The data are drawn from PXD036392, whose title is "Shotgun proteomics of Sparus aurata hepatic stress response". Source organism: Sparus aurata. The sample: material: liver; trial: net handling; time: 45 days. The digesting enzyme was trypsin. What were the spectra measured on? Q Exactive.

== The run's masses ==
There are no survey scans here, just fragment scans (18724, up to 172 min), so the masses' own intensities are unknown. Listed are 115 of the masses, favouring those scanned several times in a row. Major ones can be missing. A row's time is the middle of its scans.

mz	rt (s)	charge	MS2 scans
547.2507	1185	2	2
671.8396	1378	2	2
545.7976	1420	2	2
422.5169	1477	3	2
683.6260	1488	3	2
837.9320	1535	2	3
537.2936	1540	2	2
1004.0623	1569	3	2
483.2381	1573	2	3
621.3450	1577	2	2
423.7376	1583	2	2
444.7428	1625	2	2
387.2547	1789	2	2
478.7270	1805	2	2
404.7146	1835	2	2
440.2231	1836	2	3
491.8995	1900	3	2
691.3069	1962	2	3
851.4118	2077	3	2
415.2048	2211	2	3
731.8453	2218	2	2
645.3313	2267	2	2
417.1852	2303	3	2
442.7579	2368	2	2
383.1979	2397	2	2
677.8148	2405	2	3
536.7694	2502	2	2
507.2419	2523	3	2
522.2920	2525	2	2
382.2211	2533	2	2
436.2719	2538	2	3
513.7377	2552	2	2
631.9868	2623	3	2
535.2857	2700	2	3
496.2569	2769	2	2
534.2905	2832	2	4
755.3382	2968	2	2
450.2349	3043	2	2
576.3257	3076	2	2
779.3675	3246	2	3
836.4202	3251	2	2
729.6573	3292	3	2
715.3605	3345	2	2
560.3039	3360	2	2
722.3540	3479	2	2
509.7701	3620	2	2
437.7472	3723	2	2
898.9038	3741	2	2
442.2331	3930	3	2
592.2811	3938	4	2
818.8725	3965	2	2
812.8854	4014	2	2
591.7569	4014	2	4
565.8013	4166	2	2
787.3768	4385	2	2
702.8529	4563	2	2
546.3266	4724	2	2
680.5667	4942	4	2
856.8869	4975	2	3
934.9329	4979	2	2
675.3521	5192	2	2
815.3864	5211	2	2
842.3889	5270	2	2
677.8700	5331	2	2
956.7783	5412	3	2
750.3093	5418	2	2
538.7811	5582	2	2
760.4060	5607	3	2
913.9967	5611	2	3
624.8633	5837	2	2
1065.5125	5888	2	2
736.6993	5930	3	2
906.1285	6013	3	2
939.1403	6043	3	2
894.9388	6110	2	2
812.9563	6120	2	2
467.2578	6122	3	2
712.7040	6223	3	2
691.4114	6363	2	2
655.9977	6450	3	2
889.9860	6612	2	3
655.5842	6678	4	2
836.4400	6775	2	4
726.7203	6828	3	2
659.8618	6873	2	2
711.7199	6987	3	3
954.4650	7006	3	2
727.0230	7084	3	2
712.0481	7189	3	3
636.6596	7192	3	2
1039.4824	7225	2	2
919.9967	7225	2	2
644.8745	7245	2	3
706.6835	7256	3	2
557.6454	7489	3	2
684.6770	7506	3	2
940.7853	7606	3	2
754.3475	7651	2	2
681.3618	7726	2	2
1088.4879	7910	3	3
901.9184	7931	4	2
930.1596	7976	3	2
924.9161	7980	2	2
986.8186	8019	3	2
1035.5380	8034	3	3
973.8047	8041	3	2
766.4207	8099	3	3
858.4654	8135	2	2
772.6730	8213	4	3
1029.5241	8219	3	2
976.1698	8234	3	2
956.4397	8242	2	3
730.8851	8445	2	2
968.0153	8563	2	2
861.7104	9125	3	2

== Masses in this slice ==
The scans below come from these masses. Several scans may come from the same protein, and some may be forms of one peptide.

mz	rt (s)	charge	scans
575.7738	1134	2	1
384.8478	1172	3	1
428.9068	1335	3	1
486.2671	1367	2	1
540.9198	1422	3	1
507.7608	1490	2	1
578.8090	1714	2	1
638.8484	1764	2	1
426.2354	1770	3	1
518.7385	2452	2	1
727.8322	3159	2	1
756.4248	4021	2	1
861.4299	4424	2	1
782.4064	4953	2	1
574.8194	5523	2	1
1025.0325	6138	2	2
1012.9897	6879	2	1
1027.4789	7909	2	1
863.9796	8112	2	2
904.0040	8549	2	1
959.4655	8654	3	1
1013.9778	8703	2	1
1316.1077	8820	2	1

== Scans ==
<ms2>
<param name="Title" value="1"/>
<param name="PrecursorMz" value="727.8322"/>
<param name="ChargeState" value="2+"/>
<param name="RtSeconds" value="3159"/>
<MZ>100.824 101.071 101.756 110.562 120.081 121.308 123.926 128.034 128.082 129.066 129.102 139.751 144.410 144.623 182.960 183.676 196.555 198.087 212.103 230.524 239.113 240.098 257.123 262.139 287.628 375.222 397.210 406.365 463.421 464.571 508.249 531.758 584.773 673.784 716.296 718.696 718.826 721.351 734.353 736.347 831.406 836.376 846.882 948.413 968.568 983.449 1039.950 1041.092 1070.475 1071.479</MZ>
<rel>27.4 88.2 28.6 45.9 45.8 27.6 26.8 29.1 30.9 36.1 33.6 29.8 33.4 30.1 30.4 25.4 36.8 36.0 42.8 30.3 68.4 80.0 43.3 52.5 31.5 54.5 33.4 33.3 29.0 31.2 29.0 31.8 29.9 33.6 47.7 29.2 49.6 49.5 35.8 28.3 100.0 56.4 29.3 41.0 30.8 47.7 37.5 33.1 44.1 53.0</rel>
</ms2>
First choice: QQQSFDSC[+57.0215]VLDK
Reliability: secure, 99%
From: NADH dehydrogenase [ubiquinone] 1 alpha subcomplex subunit 8 (NDUFA8, A0A671XTE8)
Interpreted peaks:
* 262.139 = y2
* 375.222 = y3
* 721.351 = y6
* 836.376 = y7
* 983.449 = y8
* 1070.475 = y9
* 257.123 = b2
* 129.102 = y1-H2O
* 239.113 = b2-H2O
* 240.098 = b2-NH3
* 716.296 = b6-H2O
* 101.071 = a1
* 718.826 = p-H2O 2+
* 120.081 = Imm-F
* 1071.479 = y9 isotope

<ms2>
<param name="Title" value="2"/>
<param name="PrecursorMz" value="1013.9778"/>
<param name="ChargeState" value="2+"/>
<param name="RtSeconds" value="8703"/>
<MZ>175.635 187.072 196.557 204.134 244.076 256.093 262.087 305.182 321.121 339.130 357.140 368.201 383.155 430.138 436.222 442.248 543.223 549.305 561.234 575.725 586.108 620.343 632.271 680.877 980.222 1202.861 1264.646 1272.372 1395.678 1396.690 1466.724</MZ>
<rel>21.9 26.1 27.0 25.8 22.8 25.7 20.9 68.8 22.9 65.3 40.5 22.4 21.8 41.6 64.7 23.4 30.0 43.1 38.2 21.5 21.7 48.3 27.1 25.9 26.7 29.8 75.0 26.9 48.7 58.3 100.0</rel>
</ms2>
First choice: ADC[+57.0215]TIAMSDTDLLALMTGK
Reliability: secure, 99%
From: Podocan (PODN, A0A671UXV7)
Interpreted peaks:
* 204.134 = y2
* 305.182 = y3
* 436.222 = y4
* 549.305 = y5
* 620.343 = y6
* 1264.646 = y12
* 1395.678 = y13
* 1466.724 = y14
* 187.072 = b2
* 561.234 = b5
* 632.271 = b6
* 430.138 = b4-H2O
* 543.223 = b5-H2O
* 244.076 = int. C[+57.0215]T-H2O
* 262.087 = int. C[+57.0215]T
* 1396.690 = y13 isotope

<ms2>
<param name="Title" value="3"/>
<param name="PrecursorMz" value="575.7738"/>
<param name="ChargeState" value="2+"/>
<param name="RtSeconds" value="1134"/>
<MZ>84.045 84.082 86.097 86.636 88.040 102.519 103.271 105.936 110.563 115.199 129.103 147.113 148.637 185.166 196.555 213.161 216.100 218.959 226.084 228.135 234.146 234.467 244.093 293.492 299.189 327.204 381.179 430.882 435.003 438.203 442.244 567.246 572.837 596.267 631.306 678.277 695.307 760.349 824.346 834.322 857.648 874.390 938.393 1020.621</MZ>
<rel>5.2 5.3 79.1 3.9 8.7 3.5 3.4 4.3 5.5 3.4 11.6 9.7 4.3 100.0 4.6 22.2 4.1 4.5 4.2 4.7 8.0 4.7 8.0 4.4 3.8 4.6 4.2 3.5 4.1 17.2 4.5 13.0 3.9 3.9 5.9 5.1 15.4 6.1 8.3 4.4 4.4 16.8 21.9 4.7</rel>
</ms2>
First choice: VINEQEGM[+15.9949]SK
Reliability: secure, 99%
From: Argininosuccinate synthase (ASS1, A0A671YST2)
Interpreted peaks:
* 147.113 = y1
* 234.146 = y2
* 381.179 = y3
* 438.203 = y4
* 567.246 = y5
* 695.307 = y6
* 824.346 = y7
* 938.393 = y8
* 213.161 = b2
* 327.204 = b3
* 129.103 = y1-H2O
* 631.306 = y6-CH4SO
* 678.277 = y6-NH3
* 760.349 = y7-CH4SO
* 874.390 = y8-CH4SO
* 185.166 = a2
* 216.100 = int. NE-CO
* 226.084 = int. NE-H2O
* 228.135 = int. IN
* 244.093 = int. NE
* 84.045 = Imm-E-H2O
* 84.082 = Imm-K-NH3
* 86.097 = Imm-L/I

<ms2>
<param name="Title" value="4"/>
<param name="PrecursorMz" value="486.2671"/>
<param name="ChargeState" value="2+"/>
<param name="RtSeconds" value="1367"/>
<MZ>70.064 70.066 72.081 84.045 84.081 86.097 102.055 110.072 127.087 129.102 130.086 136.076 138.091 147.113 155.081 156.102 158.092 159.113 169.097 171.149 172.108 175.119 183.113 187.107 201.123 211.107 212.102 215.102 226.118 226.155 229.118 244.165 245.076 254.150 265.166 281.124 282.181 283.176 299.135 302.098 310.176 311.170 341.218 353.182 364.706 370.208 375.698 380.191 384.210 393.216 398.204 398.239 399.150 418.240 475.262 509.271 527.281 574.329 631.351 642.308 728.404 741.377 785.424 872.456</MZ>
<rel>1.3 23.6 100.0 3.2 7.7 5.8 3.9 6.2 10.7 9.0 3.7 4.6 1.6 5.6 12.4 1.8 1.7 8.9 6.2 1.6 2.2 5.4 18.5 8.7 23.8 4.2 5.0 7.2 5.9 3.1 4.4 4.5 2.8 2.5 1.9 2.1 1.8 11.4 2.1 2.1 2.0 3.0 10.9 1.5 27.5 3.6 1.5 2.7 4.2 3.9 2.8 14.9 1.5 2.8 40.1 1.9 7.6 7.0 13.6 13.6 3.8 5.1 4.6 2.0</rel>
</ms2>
First choice: VSGPGVGSGVR
Reliability: secure, 99%
From: Filamin B (FLNB, A0A671XU40)
Interpreted peaks:
* 175.119 = y1
* 418.240 = y4
* 475.262 = y5
* 574.329 = y6
* 631.351 = y7
* 728.404 = y8
* 364.706 = y8 2+
* 785.424 = y9
* 393.216 = y9 2+
* 872.456 = y10
* 187.107 = b2
* 398.204 = b5
* 158.092 = y1-NH3
* 384.210 = y9-H2O 2+
* 169.097 = b2-H2O
* 226.118 = b3-H2O
* 380.191 = b5-H2O
* 159.113 = a2
* 370.208 = a5
* 127.087 = int. GP-CO
* 155.081 = int. GP
* 212.102 = int. GPG
* 254.150 = int. PGV
* 299.135 = int. SGPG
* 311.170 = int. GPGV
* 70.066 = Imm-P
* 72.081 = Imm-V
Probably mixed in: EVVDEGPPK/2 at m/z 485.25, with y1 147.113, b2 229.118, y2 244.165, y3 341.218, y4 398.239, y5 527.281, y6 642.308, y7 741.377

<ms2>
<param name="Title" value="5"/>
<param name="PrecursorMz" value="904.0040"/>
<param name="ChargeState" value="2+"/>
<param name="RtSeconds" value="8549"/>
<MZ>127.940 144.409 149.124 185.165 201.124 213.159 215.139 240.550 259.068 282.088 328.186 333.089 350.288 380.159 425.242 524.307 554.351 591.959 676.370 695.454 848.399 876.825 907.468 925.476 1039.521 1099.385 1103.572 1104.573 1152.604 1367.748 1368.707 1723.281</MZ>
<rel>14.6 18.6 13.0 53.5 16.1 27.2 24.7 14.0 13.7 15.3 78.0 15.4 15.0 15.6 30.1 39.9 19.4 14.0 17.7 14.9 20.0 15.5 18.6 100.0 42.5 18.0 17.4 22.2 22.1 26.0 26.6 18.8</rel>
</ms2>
First choice: VLDITLINPGQTFTFK
Reliability: probable, 90%
From: Deoxyribonuclease-2-alpha (dnase2, A0A671WFH6)
Interpreted peaks:
* 925.476 = y8
* 1039.521 = y9
* 1152.604 = y10
* 213.159 = b2
* 328.186 = b3
* 907.468 = y8-H2O
* 524.307 = b5-H2O
* 185.165 = a2
* 215.139 = int. IT

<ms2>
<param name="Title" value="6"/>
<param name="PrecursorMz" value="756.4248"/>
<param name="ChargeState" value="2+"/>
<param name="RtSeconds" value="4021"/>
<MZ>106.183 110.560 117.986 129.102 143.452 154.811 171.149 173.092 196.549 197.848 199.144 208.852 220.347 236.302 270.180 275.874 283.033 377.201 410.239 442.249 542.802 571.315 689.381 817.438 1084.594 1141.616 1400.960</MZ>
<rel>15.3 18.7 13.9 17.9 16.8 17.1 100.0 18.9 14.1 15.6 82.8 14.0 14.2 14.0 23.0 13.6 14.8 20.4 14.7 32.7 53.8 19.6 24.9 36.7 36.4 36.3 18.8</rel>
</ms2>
First choice: VVATGPGLQQALTEK
Reliability: secure, 99%
From: Filamin B (FLNB, A0A671XU40)
Interpreted peaks:
* 377.201 = y3
* 689.381 = y6
* 817.438 = y7
* 1084.594 = y10
* 542.802 = y10 2+
* 1141.616 = y11
* 571.315 = y11 2+
* 199.144 = b2
* 270.180 = b3
* 129.102 = y1-H2O
* 410.239 = b5-H2O
* 171.149 = a2
* 173.092 = int. AT

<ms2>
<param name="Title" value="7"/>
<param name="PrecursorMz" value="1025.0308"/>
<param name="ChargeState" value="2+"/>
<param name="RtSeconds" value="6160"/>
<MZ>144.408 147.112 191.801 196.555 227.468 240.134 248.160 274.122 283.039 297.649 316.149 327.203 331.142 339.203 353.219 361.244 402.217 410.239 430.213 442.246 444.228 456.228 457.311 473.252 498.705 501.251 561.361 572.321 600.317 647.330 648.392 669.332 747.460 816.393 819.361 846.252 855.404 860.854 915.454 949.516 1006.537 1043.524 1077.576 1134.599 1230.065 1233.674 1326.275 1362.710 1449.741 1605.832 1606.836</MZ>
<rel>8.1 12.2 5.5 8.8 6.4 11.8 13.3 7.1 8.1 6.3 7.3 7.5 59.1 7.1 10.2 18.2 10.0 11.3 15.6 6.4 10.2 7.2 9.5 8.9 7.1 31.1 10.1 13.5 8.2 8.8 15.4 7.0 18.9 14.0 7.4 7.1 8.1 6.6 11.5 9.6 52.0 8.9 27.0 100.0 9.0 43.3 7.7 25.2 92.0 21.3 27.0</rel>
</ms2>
First choice: VAC[+57.0215]LGVSEVGAGSDVSSIITK
Reliability: secure, 99%
From: Zgc:85777 (zgc:85777, A0A671TMC3)
Interpreted peaks:
* 147.112 = y1
* 248.160 = y2
* 361.244 = y3
* 561.361 = y5
* 648.392 = y6
* 747.460 = y7
* 949.516 = y9
* 1006.537 = y10
* 1077.576 = y11
* 1134.599 = y12
* 1233.674 = y13
* 1362.710 = y14
* 1449.741 = y15
* 1605.832 = y17
* 331.142 = b3
* 444.228 = b4
* 501.251 = b5
* 600.317 = b6
* 816.393 = b8
* 915.454 = b9
* 1043.524 = b11
* 669.332 = b7-H2O
* 473.252 = a5
* 572.321 = a6
* 274.122 = int. C[+57.0215]L
* 316.149 = int. VSE
* 430.213 = int. C[+57.0215]LGV
* 1606.836 = y17 isotope

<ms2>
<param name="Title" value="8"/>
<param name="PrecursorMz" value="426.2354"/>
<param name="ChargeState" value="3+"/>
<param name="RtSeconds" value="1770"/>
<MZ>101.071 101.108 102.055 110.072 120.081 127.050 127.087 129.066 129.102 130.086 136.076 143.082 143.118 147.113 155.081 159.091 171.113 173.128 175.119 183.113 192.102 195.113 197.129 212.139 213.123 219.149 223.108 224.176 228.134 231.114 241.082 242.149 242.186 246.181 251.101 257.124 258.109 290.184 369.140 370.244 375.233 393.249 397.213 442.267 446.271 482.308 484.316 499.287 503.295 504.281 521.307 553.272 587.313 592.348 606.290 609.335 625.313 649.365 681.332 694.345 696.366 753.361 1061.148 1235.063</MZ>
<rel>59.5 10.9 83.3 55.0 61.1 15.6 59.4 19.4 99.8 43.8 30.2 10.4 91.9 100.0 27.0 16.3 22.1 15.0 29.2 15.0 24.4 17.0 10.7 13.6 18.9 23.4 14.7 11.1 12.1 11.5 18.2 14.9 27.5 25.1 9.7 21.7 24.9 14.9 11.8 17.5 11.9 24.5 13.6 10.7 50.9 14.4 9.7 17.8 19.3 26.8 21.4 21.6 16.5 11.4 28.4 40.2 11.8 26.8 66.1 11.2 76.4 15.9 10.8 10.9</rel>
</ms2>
First choice: KLQEEGAQFVK
Reliability: secure, 99%
From: Podocan (PODN, A0A671UXV7)
Interpreted peaks:
* 147.113 = y1
* 246.181 = y2
* 393.249 = y3
* 197.129 = y3 2+
* 521.307 = y4
* 592.348 = y5
* 649.365 = y6
* 242.186 = b2
* 370.244 = b3
* 499.287 = b4
* 129.102 = y1-H2O
* 130.086 = y1-NH3
* 503.295 = y4-H2O
* 504.281 = y4-NH3
* 224.176 = b2-H2O
* 101.108 = a1
* 257.124 = int. GAQ
* 258.109 = int. EGA
* 101.071 = Imm-Q
* 102.055 = Imm-E
* 120.081 = Imm-F

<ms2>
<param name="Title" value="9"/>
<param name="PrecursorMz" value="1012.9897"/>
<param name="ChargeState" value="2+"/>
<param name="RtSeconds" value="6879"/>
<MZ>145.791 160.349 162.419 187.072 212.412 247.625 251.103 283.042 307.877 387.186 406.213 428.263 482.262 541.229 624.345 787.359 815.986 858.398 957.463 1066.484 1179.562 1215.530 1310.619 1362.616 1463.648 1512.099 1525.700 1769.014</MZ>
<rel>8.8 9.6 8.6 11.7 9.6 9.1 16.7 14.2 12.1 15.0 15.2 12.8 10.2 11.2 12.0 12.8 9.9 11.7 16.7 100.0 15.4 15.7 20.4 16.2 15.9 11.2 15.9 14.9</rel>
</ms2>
First choice: GEVTLSQMIP[+15.9949]AFEAEC[+57.0215]VK
Reliability: favoured, 75%
Competing matches: GEVTLSQM[+15.9949]IPAFEAEC[+57.0215]VK (outside chance, 15%)
From: Epoxide hydrolase 2, cytoplasmic (LOC115577027, A0A671Z0Y3)
Interpreted peaks, assuming the first:
* 406.213 = y3
* 1066.484 = y9
* 1179.562 = y10
* 1310.619 = y11
* 1525.700 = y13
* 187.072 = b2
* 387.186 = b4
* 482.262 = b5-H2O

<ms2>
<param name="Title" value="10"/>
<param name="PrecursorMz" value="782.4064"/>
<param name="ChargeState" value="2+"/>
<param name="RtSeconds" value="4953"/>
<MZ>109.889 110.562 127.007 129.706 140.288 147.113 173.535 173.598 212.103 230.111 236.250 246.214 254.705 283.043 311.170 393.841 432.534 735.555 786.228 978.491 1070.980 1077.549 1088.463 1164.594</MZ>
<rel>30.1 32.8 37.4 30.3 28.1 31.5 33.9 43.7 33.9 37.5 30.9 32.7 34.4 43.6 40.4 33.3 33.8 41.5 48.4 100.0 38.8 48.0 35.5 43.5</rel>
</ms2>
First choice: AASVASVGSVC[+57.0215]DLSLK
Reliability: probable, 90%
From: Filamin B (FLNB, A0A671XU40)
Interpreted peaks:
* 147.113 = y1
* 978.491 = y9
* 1077.549 = y10
* 1164.594 = y11
* 230.111 = b3
* 212.103 = b3-H2O
* 311.170 = b4-H2O

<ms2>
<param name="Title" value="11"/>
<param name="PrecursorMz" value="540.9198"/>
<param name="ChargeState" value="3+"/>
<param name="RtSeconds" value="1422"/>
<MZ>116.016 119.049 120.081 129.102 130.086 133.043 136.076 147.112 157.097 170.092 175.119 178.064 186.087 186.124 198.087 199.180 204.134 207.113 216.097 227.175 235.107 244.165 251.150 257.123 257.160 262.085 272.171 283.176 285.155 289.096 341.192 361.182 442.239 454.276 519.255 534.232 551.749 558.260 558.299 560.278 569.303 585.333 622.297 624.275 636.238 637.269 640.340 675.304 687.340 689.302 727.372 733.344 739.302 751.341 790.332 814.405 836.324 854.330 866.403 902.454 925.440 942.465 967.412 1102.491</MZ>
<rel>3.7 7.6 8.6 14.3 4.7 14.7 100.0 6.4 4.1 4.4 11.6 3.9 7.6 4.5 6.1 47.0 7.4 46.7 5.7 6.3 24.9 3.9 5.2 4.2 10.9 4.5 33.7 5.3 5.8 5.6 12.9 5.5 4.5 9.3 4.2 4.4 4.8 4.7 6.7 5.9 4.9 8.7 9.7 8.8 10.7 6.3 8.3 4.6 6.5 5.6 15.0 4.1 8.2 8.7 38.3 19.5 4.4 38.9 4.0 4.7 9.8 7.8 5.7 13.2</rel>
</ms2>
First choice: YAAGGVC[+57.0215]QSSADLHGK
Reliability: secure, 99%
From: NADP-retinol dehydrogenase (RDH11, A0A671YKU6)
Interpreted peaks:
* 147.112 = y1
* 204.134 = y2
* 341.192 = y3
* 454.276 = y4
* 569.303 = y5
* 285.155 = y5 2+
* 640.340 = y6
* 727.372 = y7
* 814.405 = y8
* 942.465 = y9
* 1102.491 = y10
* 551.749 = y10 2+
* 235.107 = b2
* 519.255 = b6
* 129.102 = y1-H2O
* 130.086 = y1-NH3
* 186.124 = y2-H2O
* 925.440 = y9-NH3
* 207.113 = a2
* 157.097 = int. GV
* 186.087 = int. AGG
* 198.087 = int. QS-H2O
* 216.097 = int. QS
* 251.150 = int. LH
* 257.123 = int. AAGG
* 289.096 = int. C[+57.0215]Q
* 133.043 = Imm-C(cam)
* 136.076 = Imm-Y

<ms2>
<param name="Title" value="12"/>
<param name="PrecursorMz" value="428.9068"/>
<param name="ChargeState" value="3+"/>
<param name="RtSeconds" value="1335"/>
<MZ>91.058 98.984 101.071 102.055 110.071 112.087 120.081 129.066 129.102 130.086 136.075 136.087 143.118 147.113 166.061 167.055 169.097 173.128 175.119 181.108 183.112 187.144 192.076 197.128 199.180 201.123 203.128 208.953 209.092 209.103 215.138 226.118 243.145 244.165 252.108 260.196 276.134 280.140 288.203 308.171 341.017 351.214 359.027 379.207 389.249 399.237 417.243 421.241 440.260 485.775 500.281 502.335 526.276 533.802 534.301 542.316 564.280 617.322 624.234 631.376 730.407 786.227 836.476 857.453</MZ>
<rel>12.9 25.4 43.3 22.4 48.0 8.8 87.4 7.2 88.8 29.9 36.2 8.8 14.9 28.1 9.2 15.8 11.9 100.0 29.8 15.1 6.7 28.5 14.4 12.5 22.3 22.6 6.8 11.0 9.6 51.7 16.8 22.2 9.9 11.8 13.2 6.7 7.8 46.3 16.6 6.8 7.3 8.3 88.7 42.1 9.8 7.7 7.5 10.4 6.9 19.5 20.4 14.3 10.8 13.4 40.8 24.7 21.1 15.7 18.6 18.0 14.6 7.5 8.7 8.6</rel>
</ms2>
First choice: AHAVFQEINKK
Reliability: secure, 99%
From: Podocan (PODN, A0A671UXV7)
Interpreted peaks:
* 147.113 = y1
* 389.249 = y3
* 502.335 = y4
* 631.376 = y5
* 209.103 = b2
* 280.140 = b3
* 379.207 = b4
* 526.276 = b5
* 129.102 = y1-H2O
* 130.086 = y1-NH3
* 181.108 = a2
* 351.214 = a4
* 308.171 = int. HAV
* 101.071 = Imm-Q
* 102.055 = Imm-E
* 110.071 = Imm-H
* 120.081 = Imm-F

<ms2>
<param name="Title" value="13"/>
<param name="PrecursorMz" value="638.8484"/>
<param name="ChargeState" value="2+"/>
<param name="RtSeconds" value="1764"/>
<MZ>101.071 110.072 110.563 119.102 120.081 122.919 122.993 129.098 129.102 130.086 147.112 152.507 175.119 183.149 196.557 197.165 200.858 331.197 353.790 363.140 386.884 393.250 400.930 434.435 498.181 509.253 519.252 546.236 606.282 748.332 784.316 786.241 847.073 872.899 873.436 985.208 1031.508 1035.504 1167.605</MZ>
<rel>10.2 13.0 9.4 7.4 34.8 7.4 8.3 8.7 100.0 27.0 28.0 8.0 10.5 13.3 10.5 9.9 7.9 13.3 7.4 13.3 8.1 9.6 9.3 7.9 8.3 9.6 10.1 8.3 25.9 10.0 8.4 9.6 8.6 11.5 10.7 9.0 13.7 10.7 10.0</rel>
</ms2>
First choice: KLQEEGAQFVK
Reliability: probable, 90%
From: Podocan (PODN, A0A671UXV7)
Interpreted peaks:
* 147.112 = y1
* 393.250 = y3
* 1035.504 = y9
* 1031.508 = b9
* 129.102 = y1-H2O
* 130.086 = y1-NH3
* 509.253 = y9-H2O 2+
* 101.071 = Imm-Q
* 120.081 = Imm-F

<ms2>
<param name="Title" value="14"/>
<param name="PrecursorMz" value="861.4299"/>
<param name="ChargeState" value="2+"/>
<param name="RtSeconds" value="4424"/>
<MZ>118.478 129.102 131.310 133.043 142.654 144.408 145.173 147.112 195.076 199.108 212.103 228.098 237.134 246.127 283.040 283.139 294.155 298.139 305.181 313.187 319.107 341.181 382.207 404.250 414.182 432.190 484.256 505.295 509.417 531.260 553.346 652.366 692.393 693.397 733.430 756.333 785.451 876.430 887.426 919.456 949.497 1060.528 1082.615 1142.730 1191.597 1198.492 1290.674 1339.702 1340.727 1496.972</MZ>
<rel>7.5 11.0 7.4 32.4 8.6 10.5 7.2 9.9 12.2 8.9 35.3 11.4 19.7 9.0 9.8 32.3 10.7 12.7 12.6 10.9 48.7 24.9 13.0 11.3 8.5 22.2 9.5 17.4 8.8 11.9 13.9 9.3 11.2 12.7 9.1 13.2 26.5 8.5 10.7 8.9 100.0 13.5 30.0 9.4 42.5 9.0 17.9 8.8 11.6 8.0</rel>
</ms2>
First choice: TGC[+57.0215]LVNQPAEFTVSAK
Reliability: secure, 99%
From: Filamin B (FLNB, A0A671XU40)
Interpreted peaks:
* 147.112 = y1
* 305.181 = y3
* 404.250 = y4
* 505.295 = y5
* 652.366 = y6
* 949.497 = y9
* 1191.597 = y11
* 1290.674 = y12
* 319.107 = b3
* 432.190 = b4
* 531.260 = b5
* 129.102 = y1-H2O
* 1060.528 = y10-NH3
* 414.182 = b4-H2O
* 756.333 = b7-NH3
* 298.139 = int. PAE
* 133.043 = Imm-C(cam)

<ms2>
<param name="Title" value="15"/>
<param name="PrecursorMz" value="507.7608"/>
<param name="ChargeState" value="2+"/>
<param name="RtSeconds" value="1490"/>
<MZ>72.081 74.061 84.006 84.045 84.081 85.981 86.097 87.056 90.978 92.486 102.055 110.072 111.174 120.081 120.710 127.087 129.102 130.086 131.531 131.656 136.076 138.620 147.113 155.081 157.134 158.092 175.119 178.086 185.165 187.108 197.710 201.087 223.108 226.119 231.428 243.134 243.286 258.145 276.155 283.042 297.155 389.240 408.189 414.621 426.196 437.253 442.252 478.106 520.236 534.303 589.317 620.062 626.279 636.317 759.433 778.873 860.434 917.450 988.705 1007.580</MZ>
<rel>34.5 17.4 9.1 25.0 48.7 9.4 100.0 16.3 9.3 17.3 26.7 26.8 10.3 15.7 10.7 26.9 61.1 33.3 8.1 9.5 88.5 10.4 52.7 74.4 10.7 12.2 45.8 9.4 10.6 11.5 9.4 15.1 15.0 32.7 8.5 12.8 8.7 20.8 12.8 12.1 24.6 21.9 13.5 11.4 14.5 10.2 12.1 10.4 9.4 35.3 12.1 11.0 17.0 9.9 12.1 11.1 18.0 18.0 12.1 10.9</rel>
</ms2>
First choice: PGAAEAELEK
Reliability: secure, 99%
From: Epoxide hydrolase 2, cytoplasmic (LOC115577027, A0A671Z0Y3)
Interpreted peaks:
* 147.113 = y1
* 276.155 = y2
* 389.240 = y3
* 589.317 = y5
* 860.434 = y8
* 917.450 = y9
* 155.081 = b2
* 226.119 = b3
* 297.155 = b4
* 426.196 = b5
* 626.279 = b7
* 129.102 = y1-H2O
* 130.086 = y1-NH3
* 258.145 = y2-H2O
* 408.189 = b5-H2O
* 127.087 = a2
* 84.045 = Imm-E-H2O
* 84.081 = Imm-K-NH3
* 86.097 = Imm-L/I
* 102.055 = Imm-E

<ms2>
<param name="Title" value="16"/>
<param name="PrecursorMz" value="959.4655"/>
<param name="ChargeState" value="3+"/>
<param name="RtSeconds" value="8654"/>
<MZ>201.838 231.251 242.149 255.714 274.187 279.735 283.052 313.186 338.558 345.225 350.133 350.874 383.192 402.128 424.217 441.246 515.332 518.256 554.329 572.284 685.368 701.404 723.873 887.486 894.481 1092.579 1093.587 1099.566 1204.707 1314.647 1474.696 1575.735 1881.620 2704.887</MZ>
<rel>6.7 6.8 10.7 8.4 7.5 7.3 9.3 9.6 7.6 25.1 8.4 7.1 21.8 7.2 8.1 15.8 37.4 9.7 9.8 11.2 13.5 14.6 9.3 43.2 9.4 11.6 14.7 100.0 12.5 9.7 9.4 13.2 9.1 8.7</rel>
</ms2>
First choice: LQQALMPVADYATC[+57.0215]SQPDWWGIAVR
Reliability: secure, 99%
From: Elastase 3 like (ela3l, A0A671XWU4)
Interpreted peaks:
* 274.187 = y2
* 345.225 = y3
* 515.332 = y5
* 701.404 = y6
* 887.486 = y7
* 1099.566 = y9
* 1314.647 = y11
* 1474.696 = y12
* 1575.735 = y13
* 242.149 = b2
* 441.246 = b4
* 554.329 = b5
* 685.368 = b6
* 424.217 = b4-NH3
* 313.186 = int. QAL
* 350.133 = int. ADY
* 383.192 = int. PVAD

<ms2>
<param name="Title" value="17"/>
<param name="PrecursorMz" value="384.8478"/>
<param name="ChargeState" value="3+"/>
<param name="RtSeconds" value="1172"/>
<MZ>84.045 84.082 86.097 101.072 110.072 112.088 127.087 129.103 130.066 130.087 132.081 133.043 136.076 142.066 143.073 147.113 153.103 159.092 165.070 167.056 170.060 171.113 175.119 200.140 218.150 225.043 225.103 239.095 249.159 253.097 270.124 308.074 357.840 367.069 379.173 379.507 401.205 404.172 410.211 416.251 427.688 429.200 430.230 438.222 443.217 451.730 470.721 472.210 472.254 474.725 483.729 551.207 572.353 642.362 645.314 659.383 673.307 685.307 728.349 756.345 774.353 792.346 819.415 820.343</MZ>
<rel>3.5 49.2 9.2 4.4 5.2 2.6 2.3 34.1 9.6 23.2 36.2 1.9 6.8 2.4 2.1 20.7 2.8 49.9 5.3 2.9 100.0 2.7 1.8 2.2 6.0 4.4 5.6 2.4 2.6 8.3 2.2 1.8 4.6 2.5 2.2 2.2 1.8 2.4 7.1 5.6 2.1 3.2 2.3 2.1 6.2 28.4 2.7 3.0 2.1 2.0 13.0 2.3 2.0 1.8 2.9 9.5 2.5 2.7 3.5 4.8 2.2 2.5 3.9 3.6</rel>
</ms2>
First choice: WM[+15.9949]C[+57.0215]SRPTAK
Reliability: secure, 99%
From: Epoxide hydrolase 2, cytoplasmic (LOC115577027, A0A671Z0Y3)
Interpreted peaks:
* 147.113 = y1
* 218.150 = y2
* 416.251 = y4
* 572.353 = y5
* 659.383 = y6
* 819.415 = y7
* 410.211 = y7 2+
* 483.729 = y8 2+
* 129.103 = y1-H2O
* 130.087 = y1-NH3
* 200.140 = y2-H2O
* 642.362 = y6-NH3
* 401.205 = y7-H2O 2+
* 451.730 = y8-CH4SO 2+
* 474.725 = y8-H2O 2+
* 270.124 = b2-CH4SO
* 379.173 = p-NH3 3+
* 404.172 = int. C[+57.0215]SR
* 551.207 = int. M[+15.9949]C[+57.0215]SR
* 84.082 = Imm-K-NH3
* 112.088 = Imm-R-NH3
* 133.043 = Imm-C(cam)
* 159.092 = Imm-W
* 379.507 = p-NH3 3+ isotope

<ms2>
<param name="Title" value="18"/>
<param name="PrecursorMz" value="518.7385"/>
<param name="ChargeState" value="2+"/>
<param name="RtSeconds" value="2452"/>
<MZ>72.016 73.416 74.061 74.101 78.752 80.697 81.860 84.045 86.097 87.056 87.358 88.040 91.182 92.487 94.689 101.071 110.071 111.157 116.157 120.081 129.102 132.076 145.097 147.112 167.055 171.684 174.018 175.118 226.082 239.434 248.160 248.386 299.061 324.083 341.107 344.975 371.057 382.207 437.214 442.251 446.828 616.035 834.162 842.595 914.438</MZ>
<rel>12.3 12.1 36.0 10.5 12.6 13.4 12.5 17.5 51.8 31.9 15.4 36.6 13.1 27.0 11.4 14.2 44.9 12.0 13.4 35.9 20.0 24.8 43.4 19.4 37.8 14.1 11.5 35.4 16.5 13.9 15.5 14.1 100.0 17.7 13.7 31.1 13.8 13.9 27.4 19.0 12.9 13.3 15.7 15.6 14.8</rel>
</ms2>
First choice: not identified

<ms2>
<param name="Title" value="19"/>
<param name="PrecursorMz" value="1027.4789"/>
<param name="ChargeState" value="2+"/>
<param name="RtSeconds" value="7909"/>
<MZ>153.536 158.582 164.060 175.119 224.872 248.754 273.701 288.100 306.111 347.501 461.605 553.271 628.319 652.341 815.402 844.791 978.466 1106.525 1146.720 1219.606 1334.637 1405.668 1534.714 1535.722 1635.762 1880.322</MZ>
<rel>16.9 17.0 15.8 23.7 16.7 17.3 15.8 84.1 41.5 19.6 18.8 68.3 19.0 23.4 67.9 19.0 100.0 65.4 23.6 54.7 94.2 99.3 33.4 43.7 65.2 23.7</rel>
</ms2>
First choice: SSMLTEADLQYYVSQYR
Reliability: secure, 99%
From: Epoxide hydrolase 2, cytoplasmic (LOC115577027, A0A671Z0Y3)
Interpreted peaks:
* 175.119 = y1
* 553.271 = y4
* 652.341 = y5
* 815.402 = y6
* 978.466 = y7
* 1106.525 = y8
* 1219.606 = y9
* 1334.637 = y10
* 1405.668 = y11
* 1534.714 = y12
* 1635.762 = y13
* 306.111 = b3
* 288.100 = b3-H2O
* 1535.722 = y12 isotope

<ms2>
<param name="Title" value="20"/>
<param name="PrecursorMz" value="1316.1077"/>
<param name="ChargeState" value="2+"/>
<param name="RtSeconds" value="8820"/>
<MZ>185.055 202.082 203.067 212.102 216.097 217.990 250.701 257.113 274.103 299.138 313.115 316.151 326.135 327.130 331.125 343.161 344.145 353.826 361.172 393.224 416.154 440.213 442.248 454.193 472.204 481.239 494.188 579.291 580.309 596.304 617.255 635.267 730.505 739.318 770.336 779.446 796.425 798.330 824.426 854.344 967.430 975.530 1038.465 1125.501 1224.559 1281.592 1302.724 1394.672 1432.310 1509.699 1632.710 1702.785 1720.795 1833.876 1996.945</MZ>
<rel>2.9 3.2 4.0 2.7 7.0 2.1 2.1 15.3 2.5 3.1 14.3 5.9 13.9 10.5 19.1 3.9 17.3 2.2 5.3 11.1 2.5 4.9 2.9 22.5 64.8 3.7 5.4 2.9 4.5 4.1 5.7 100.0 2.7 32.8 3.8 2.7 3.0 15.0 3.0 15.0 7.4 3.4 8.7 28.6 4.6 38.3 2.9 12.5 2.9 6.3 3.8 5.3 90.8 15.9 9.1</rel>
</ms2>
First choice: [+42.0106]-VDSQYYLPNDIGVSALDC[+57.0215]GEAFR
Reliability: secure, 99%
From: Dipeptidyl peptidase 3 (DPP3, A0A671VIP8)
Interpreted peaks:
* 393.224 = y3
* 579.291 = y5
* 739.318 = y6
* 854.344 = y7
* 967.430 = y8
* 1038.465 = y9
* 1125.501 = y10
* 1224.559 = y11
* 1281.592 = y12
* 1394.672 = y13
* 1509.699 = y14
* 1720.795 = y16
* 1833.876 = y17
* 1996.945 = y18
* 257.113 = b2
* 344.145 = b3
* 472.204 = b4
* 635.267 = b5
* 798.330 = b6
* 1702.785 = y16-H2O
* 326.135 = b3-H2O
* 454.193 = b4-H2O
* 617.255 = b5-H2O
* 316.151 = a3
* 770.336 = a6
* 185.055 = int. DS-H2O
* 203.067 = int. DS
* 212.102 = int. PN
* 216.097 = int. SQ
* 313.115 = int. DSQ-H2O
* 327.130 = int. PND
* 331.125 = int. DSQ
* 343.161 = int. NDI
* 440.213 = int. LPND
* 494.188 = int. DSQY
* 596.304 = int. PNDIGV

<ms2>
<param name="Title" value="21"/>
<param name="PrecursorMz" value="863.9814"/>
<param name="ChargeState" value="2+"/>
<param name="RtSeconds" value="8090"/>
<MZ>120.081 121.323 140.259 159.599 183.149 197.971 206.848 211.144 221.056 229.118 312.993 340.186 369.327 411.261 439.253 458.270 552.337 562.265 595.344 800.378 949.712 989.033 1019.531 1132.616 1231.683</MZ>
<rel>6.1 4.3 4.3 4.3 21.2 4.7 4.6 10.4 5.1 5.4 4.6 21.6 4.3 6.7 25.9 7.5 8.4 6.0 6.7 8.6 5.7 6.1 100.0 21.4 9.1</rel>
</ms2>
First choice: GVPIEVIPMAYVPVSR
Reliability: probable, 90%
From: Ribose-5-phosphate isomerase (RPIA, A0A671Y390)
Interpreted peaks:
* 458.270 = y4
* 1019.531 = y9
* 1132.616 = y10
* 1231.683 = y11
* 595.344 = b6
* 183.149 = int. PI-CO
* 211.144 = int. PI
* 229.118 = int. EV
* 340.186 = int. PIE
* 439.253 = int. VPIE
* 552.337 = int. PIEVI
* 562.265 = int. PMAYV

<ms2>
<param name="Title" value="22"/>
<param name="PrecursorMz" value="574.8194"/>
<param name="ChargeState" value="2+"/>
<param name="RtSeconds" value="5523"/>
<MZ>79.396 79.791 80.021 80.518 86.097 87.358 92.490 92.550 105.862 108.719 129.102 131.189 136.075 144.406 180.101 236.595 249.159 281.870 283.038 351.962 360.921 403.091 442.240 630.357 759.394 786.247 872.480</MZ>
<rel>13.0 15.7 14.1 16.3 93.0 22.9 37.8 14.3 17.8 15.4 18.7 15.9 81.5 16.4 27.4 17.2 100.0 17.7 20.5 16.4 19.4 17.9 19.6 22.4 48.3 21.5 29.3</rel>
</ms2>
First choice: YILEELNVR
Reliability: probable, 90%
From: Isoleucine--tRNA ligase, cytoplasmic (IARS1, A0A671U5C9)
Interpreted peaks:
* 630.357 = y5
* 759.394 = y6
* 872.480 = y7
* 249.159 = a2
* 86.097 = Imm-L/I
* 136.075 = Imm-Y

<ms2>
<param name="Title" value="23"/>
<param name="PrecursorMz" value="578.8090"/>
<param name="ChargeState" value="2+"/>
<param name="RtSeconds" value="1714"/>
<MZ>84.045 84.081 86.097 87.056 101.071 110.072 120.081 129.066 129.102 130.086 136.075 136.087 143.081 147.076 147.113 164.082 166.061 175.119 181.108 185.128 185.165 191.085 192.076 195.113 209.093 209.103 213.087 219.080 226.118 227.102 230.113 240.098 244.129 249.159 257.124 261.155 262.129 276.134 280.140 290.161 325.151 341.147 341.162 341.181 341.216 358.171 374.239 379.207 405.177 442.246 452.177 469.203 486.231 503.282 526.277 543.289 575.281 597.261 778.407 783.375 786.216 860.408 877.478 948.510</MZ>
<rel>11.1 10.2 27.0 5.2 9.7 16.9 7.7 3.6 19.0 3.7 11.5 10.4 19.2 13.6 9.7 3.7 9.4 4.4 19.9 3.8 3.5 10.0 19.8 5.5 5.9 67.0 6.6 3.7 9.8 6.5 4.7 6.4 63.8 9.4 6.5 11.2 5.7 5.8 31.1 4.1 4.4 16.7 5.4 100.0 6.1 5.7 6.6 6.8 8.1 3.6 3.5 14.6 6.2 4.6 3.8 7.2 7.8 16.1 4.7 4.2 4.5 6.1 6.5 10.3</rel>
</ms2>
Compared with scan 12, the neutral mass is about 128.10 Da lighter. Recurring here: scan 12's b2, b3, b4, b5 and y1. Moved by the same mass: that scan's y3 to 261.155 (y2 here), y4 to 374.239 (y3 here), y5 to 503.282 (y4 here).
First choice: AHAVFQEINK
Reliability: secure, 99%
From: Podocan (PODN, A0A671UXV7)
Interpreted peaks:
* 147.113 = y1
* 261.155 = y2
* 374.239 = y3
* 503.282 = y4
* 778.407 = y6
* 877.478 = y7
* 948.510 = y8
* 543.289 = y9 2+
* 209.103 = b2
* 280.140 = b3
* 379.207 = b4
* 526.277 = b5
* 783.375 = b7
* 129.102 = y1-H2O
* 130.086 = y1-NH3
* 244.129 = y2-NH3
* 262.129 = b3-H2O
* 181.108 = a2
* 276.134 = int. FQ
* 405.177 = int. FQE
* 84.045 = Imm-E-H2O
* 84.081 = Imm-K-NH3
* 86.097 = Imm-L/I
* 87.056 = Imm-N
* 101.071 = Imm-Q
* 110.072 = Imm-H
* 120.081 = Imm-F

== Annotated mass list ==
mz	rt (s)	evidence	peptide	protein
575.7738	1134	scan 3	VINEQEGM[+15.9949]SK	ASS1
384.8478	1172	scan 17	WM[+15.9949]C[+57.0215]SRPTAK	Epoxide hydrolase 2, cytoplasmic (A0A671Z0Y3)
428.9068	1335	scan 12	AHAVFQEINKK	PODN
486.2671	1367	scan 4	VSGPGVGSGVR	FLNB
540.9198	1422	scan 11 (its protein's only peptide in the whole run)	YAAGGVC[+57.0215]QSSADLHGK	RDH11 (rests on one peptide)
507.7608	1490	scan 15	PGAAEAELEK	Epoxide hydrolase 2, cytoplasmic (A0A671Z0Y3)
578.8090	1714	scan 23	AHAVFQEINK	PODN
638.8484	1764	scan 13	KLQEEGAQFVK	PODN
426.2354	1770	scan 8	KLQEEGAQFVK	PODN
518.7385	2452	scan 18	unknown	-
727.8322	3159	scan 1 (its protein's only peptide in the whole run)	QQQSFDSC[+57.0215]VLDK	NDUFA8 (rests on one peptide)
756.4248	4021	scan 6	VVATGPGLQQALTEK	FLNB
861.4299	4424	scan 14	TGC[+57.0215]LVNQPAEFTVSAK	FLNB
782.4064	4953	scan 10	AASVASVGSVC[+57.0215]DLSLK	FLNB
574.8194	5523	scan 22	YILEELNVR	IARS1
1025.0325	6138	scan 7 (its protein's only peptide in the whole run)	VAC[+57.0215]LGVSEVGAGSDVSSIITK	Zgc:85777 (A0A671TMC3) (rests on one peptide)
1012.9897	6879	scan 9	GEVTLSQMIP[+15.9949]AFEAEC[+57.0215]VK (site uncertain)	Epoxide hydrolase 2, cytoplasmic (A0A671Z0Y3)
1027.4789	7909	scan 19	SSMLTEADLQYYVSQYR	Epoxide hydrolase 2, cytoplasmic (A0A671Z0Y3)
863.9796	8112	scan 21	GVPIEVIPMAYVPVSR	RPIA
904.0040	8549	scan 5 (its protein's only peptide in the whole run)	VLDITLINPGQTFTFK	dnase2 (rests on one peptide)
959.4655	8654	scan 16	LQQALMPVADYATC[+57.0215]SQPDWWGIAVR	ela3l
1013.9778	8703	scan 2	ADC[+57.0215]TIAMSDTDLLALMTGK	PODN
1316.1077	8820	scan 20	[+42.0106]-VDSQYYLPNDIGVSALDC[+57.0215]GEAFR	DPP3

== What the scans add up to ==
- Scans 2, 8, 12, 13 and 23: 4 peptides of Podocan (PODN, A0A671UXV7). These scans cover residues 25-45 and 85-103 of its 139 residues.
- Scans 4, 6, 10 and 14: 4 peptides of Filamin B (FLNB, A0A671XU40). These scans cover residues 656-671, 1328-1342, 1423-1433 and 2106-2121 of its 2605 residues.
- Scans 9, 15, 17 and 19: 4 peptides of Epoxide hydrolase 2, cytoplasmic (LOC115577027, A0A671Z0Y3). These scans cover residues 55-72, 389-398, 442-458 and 478-486 of its 561 residues.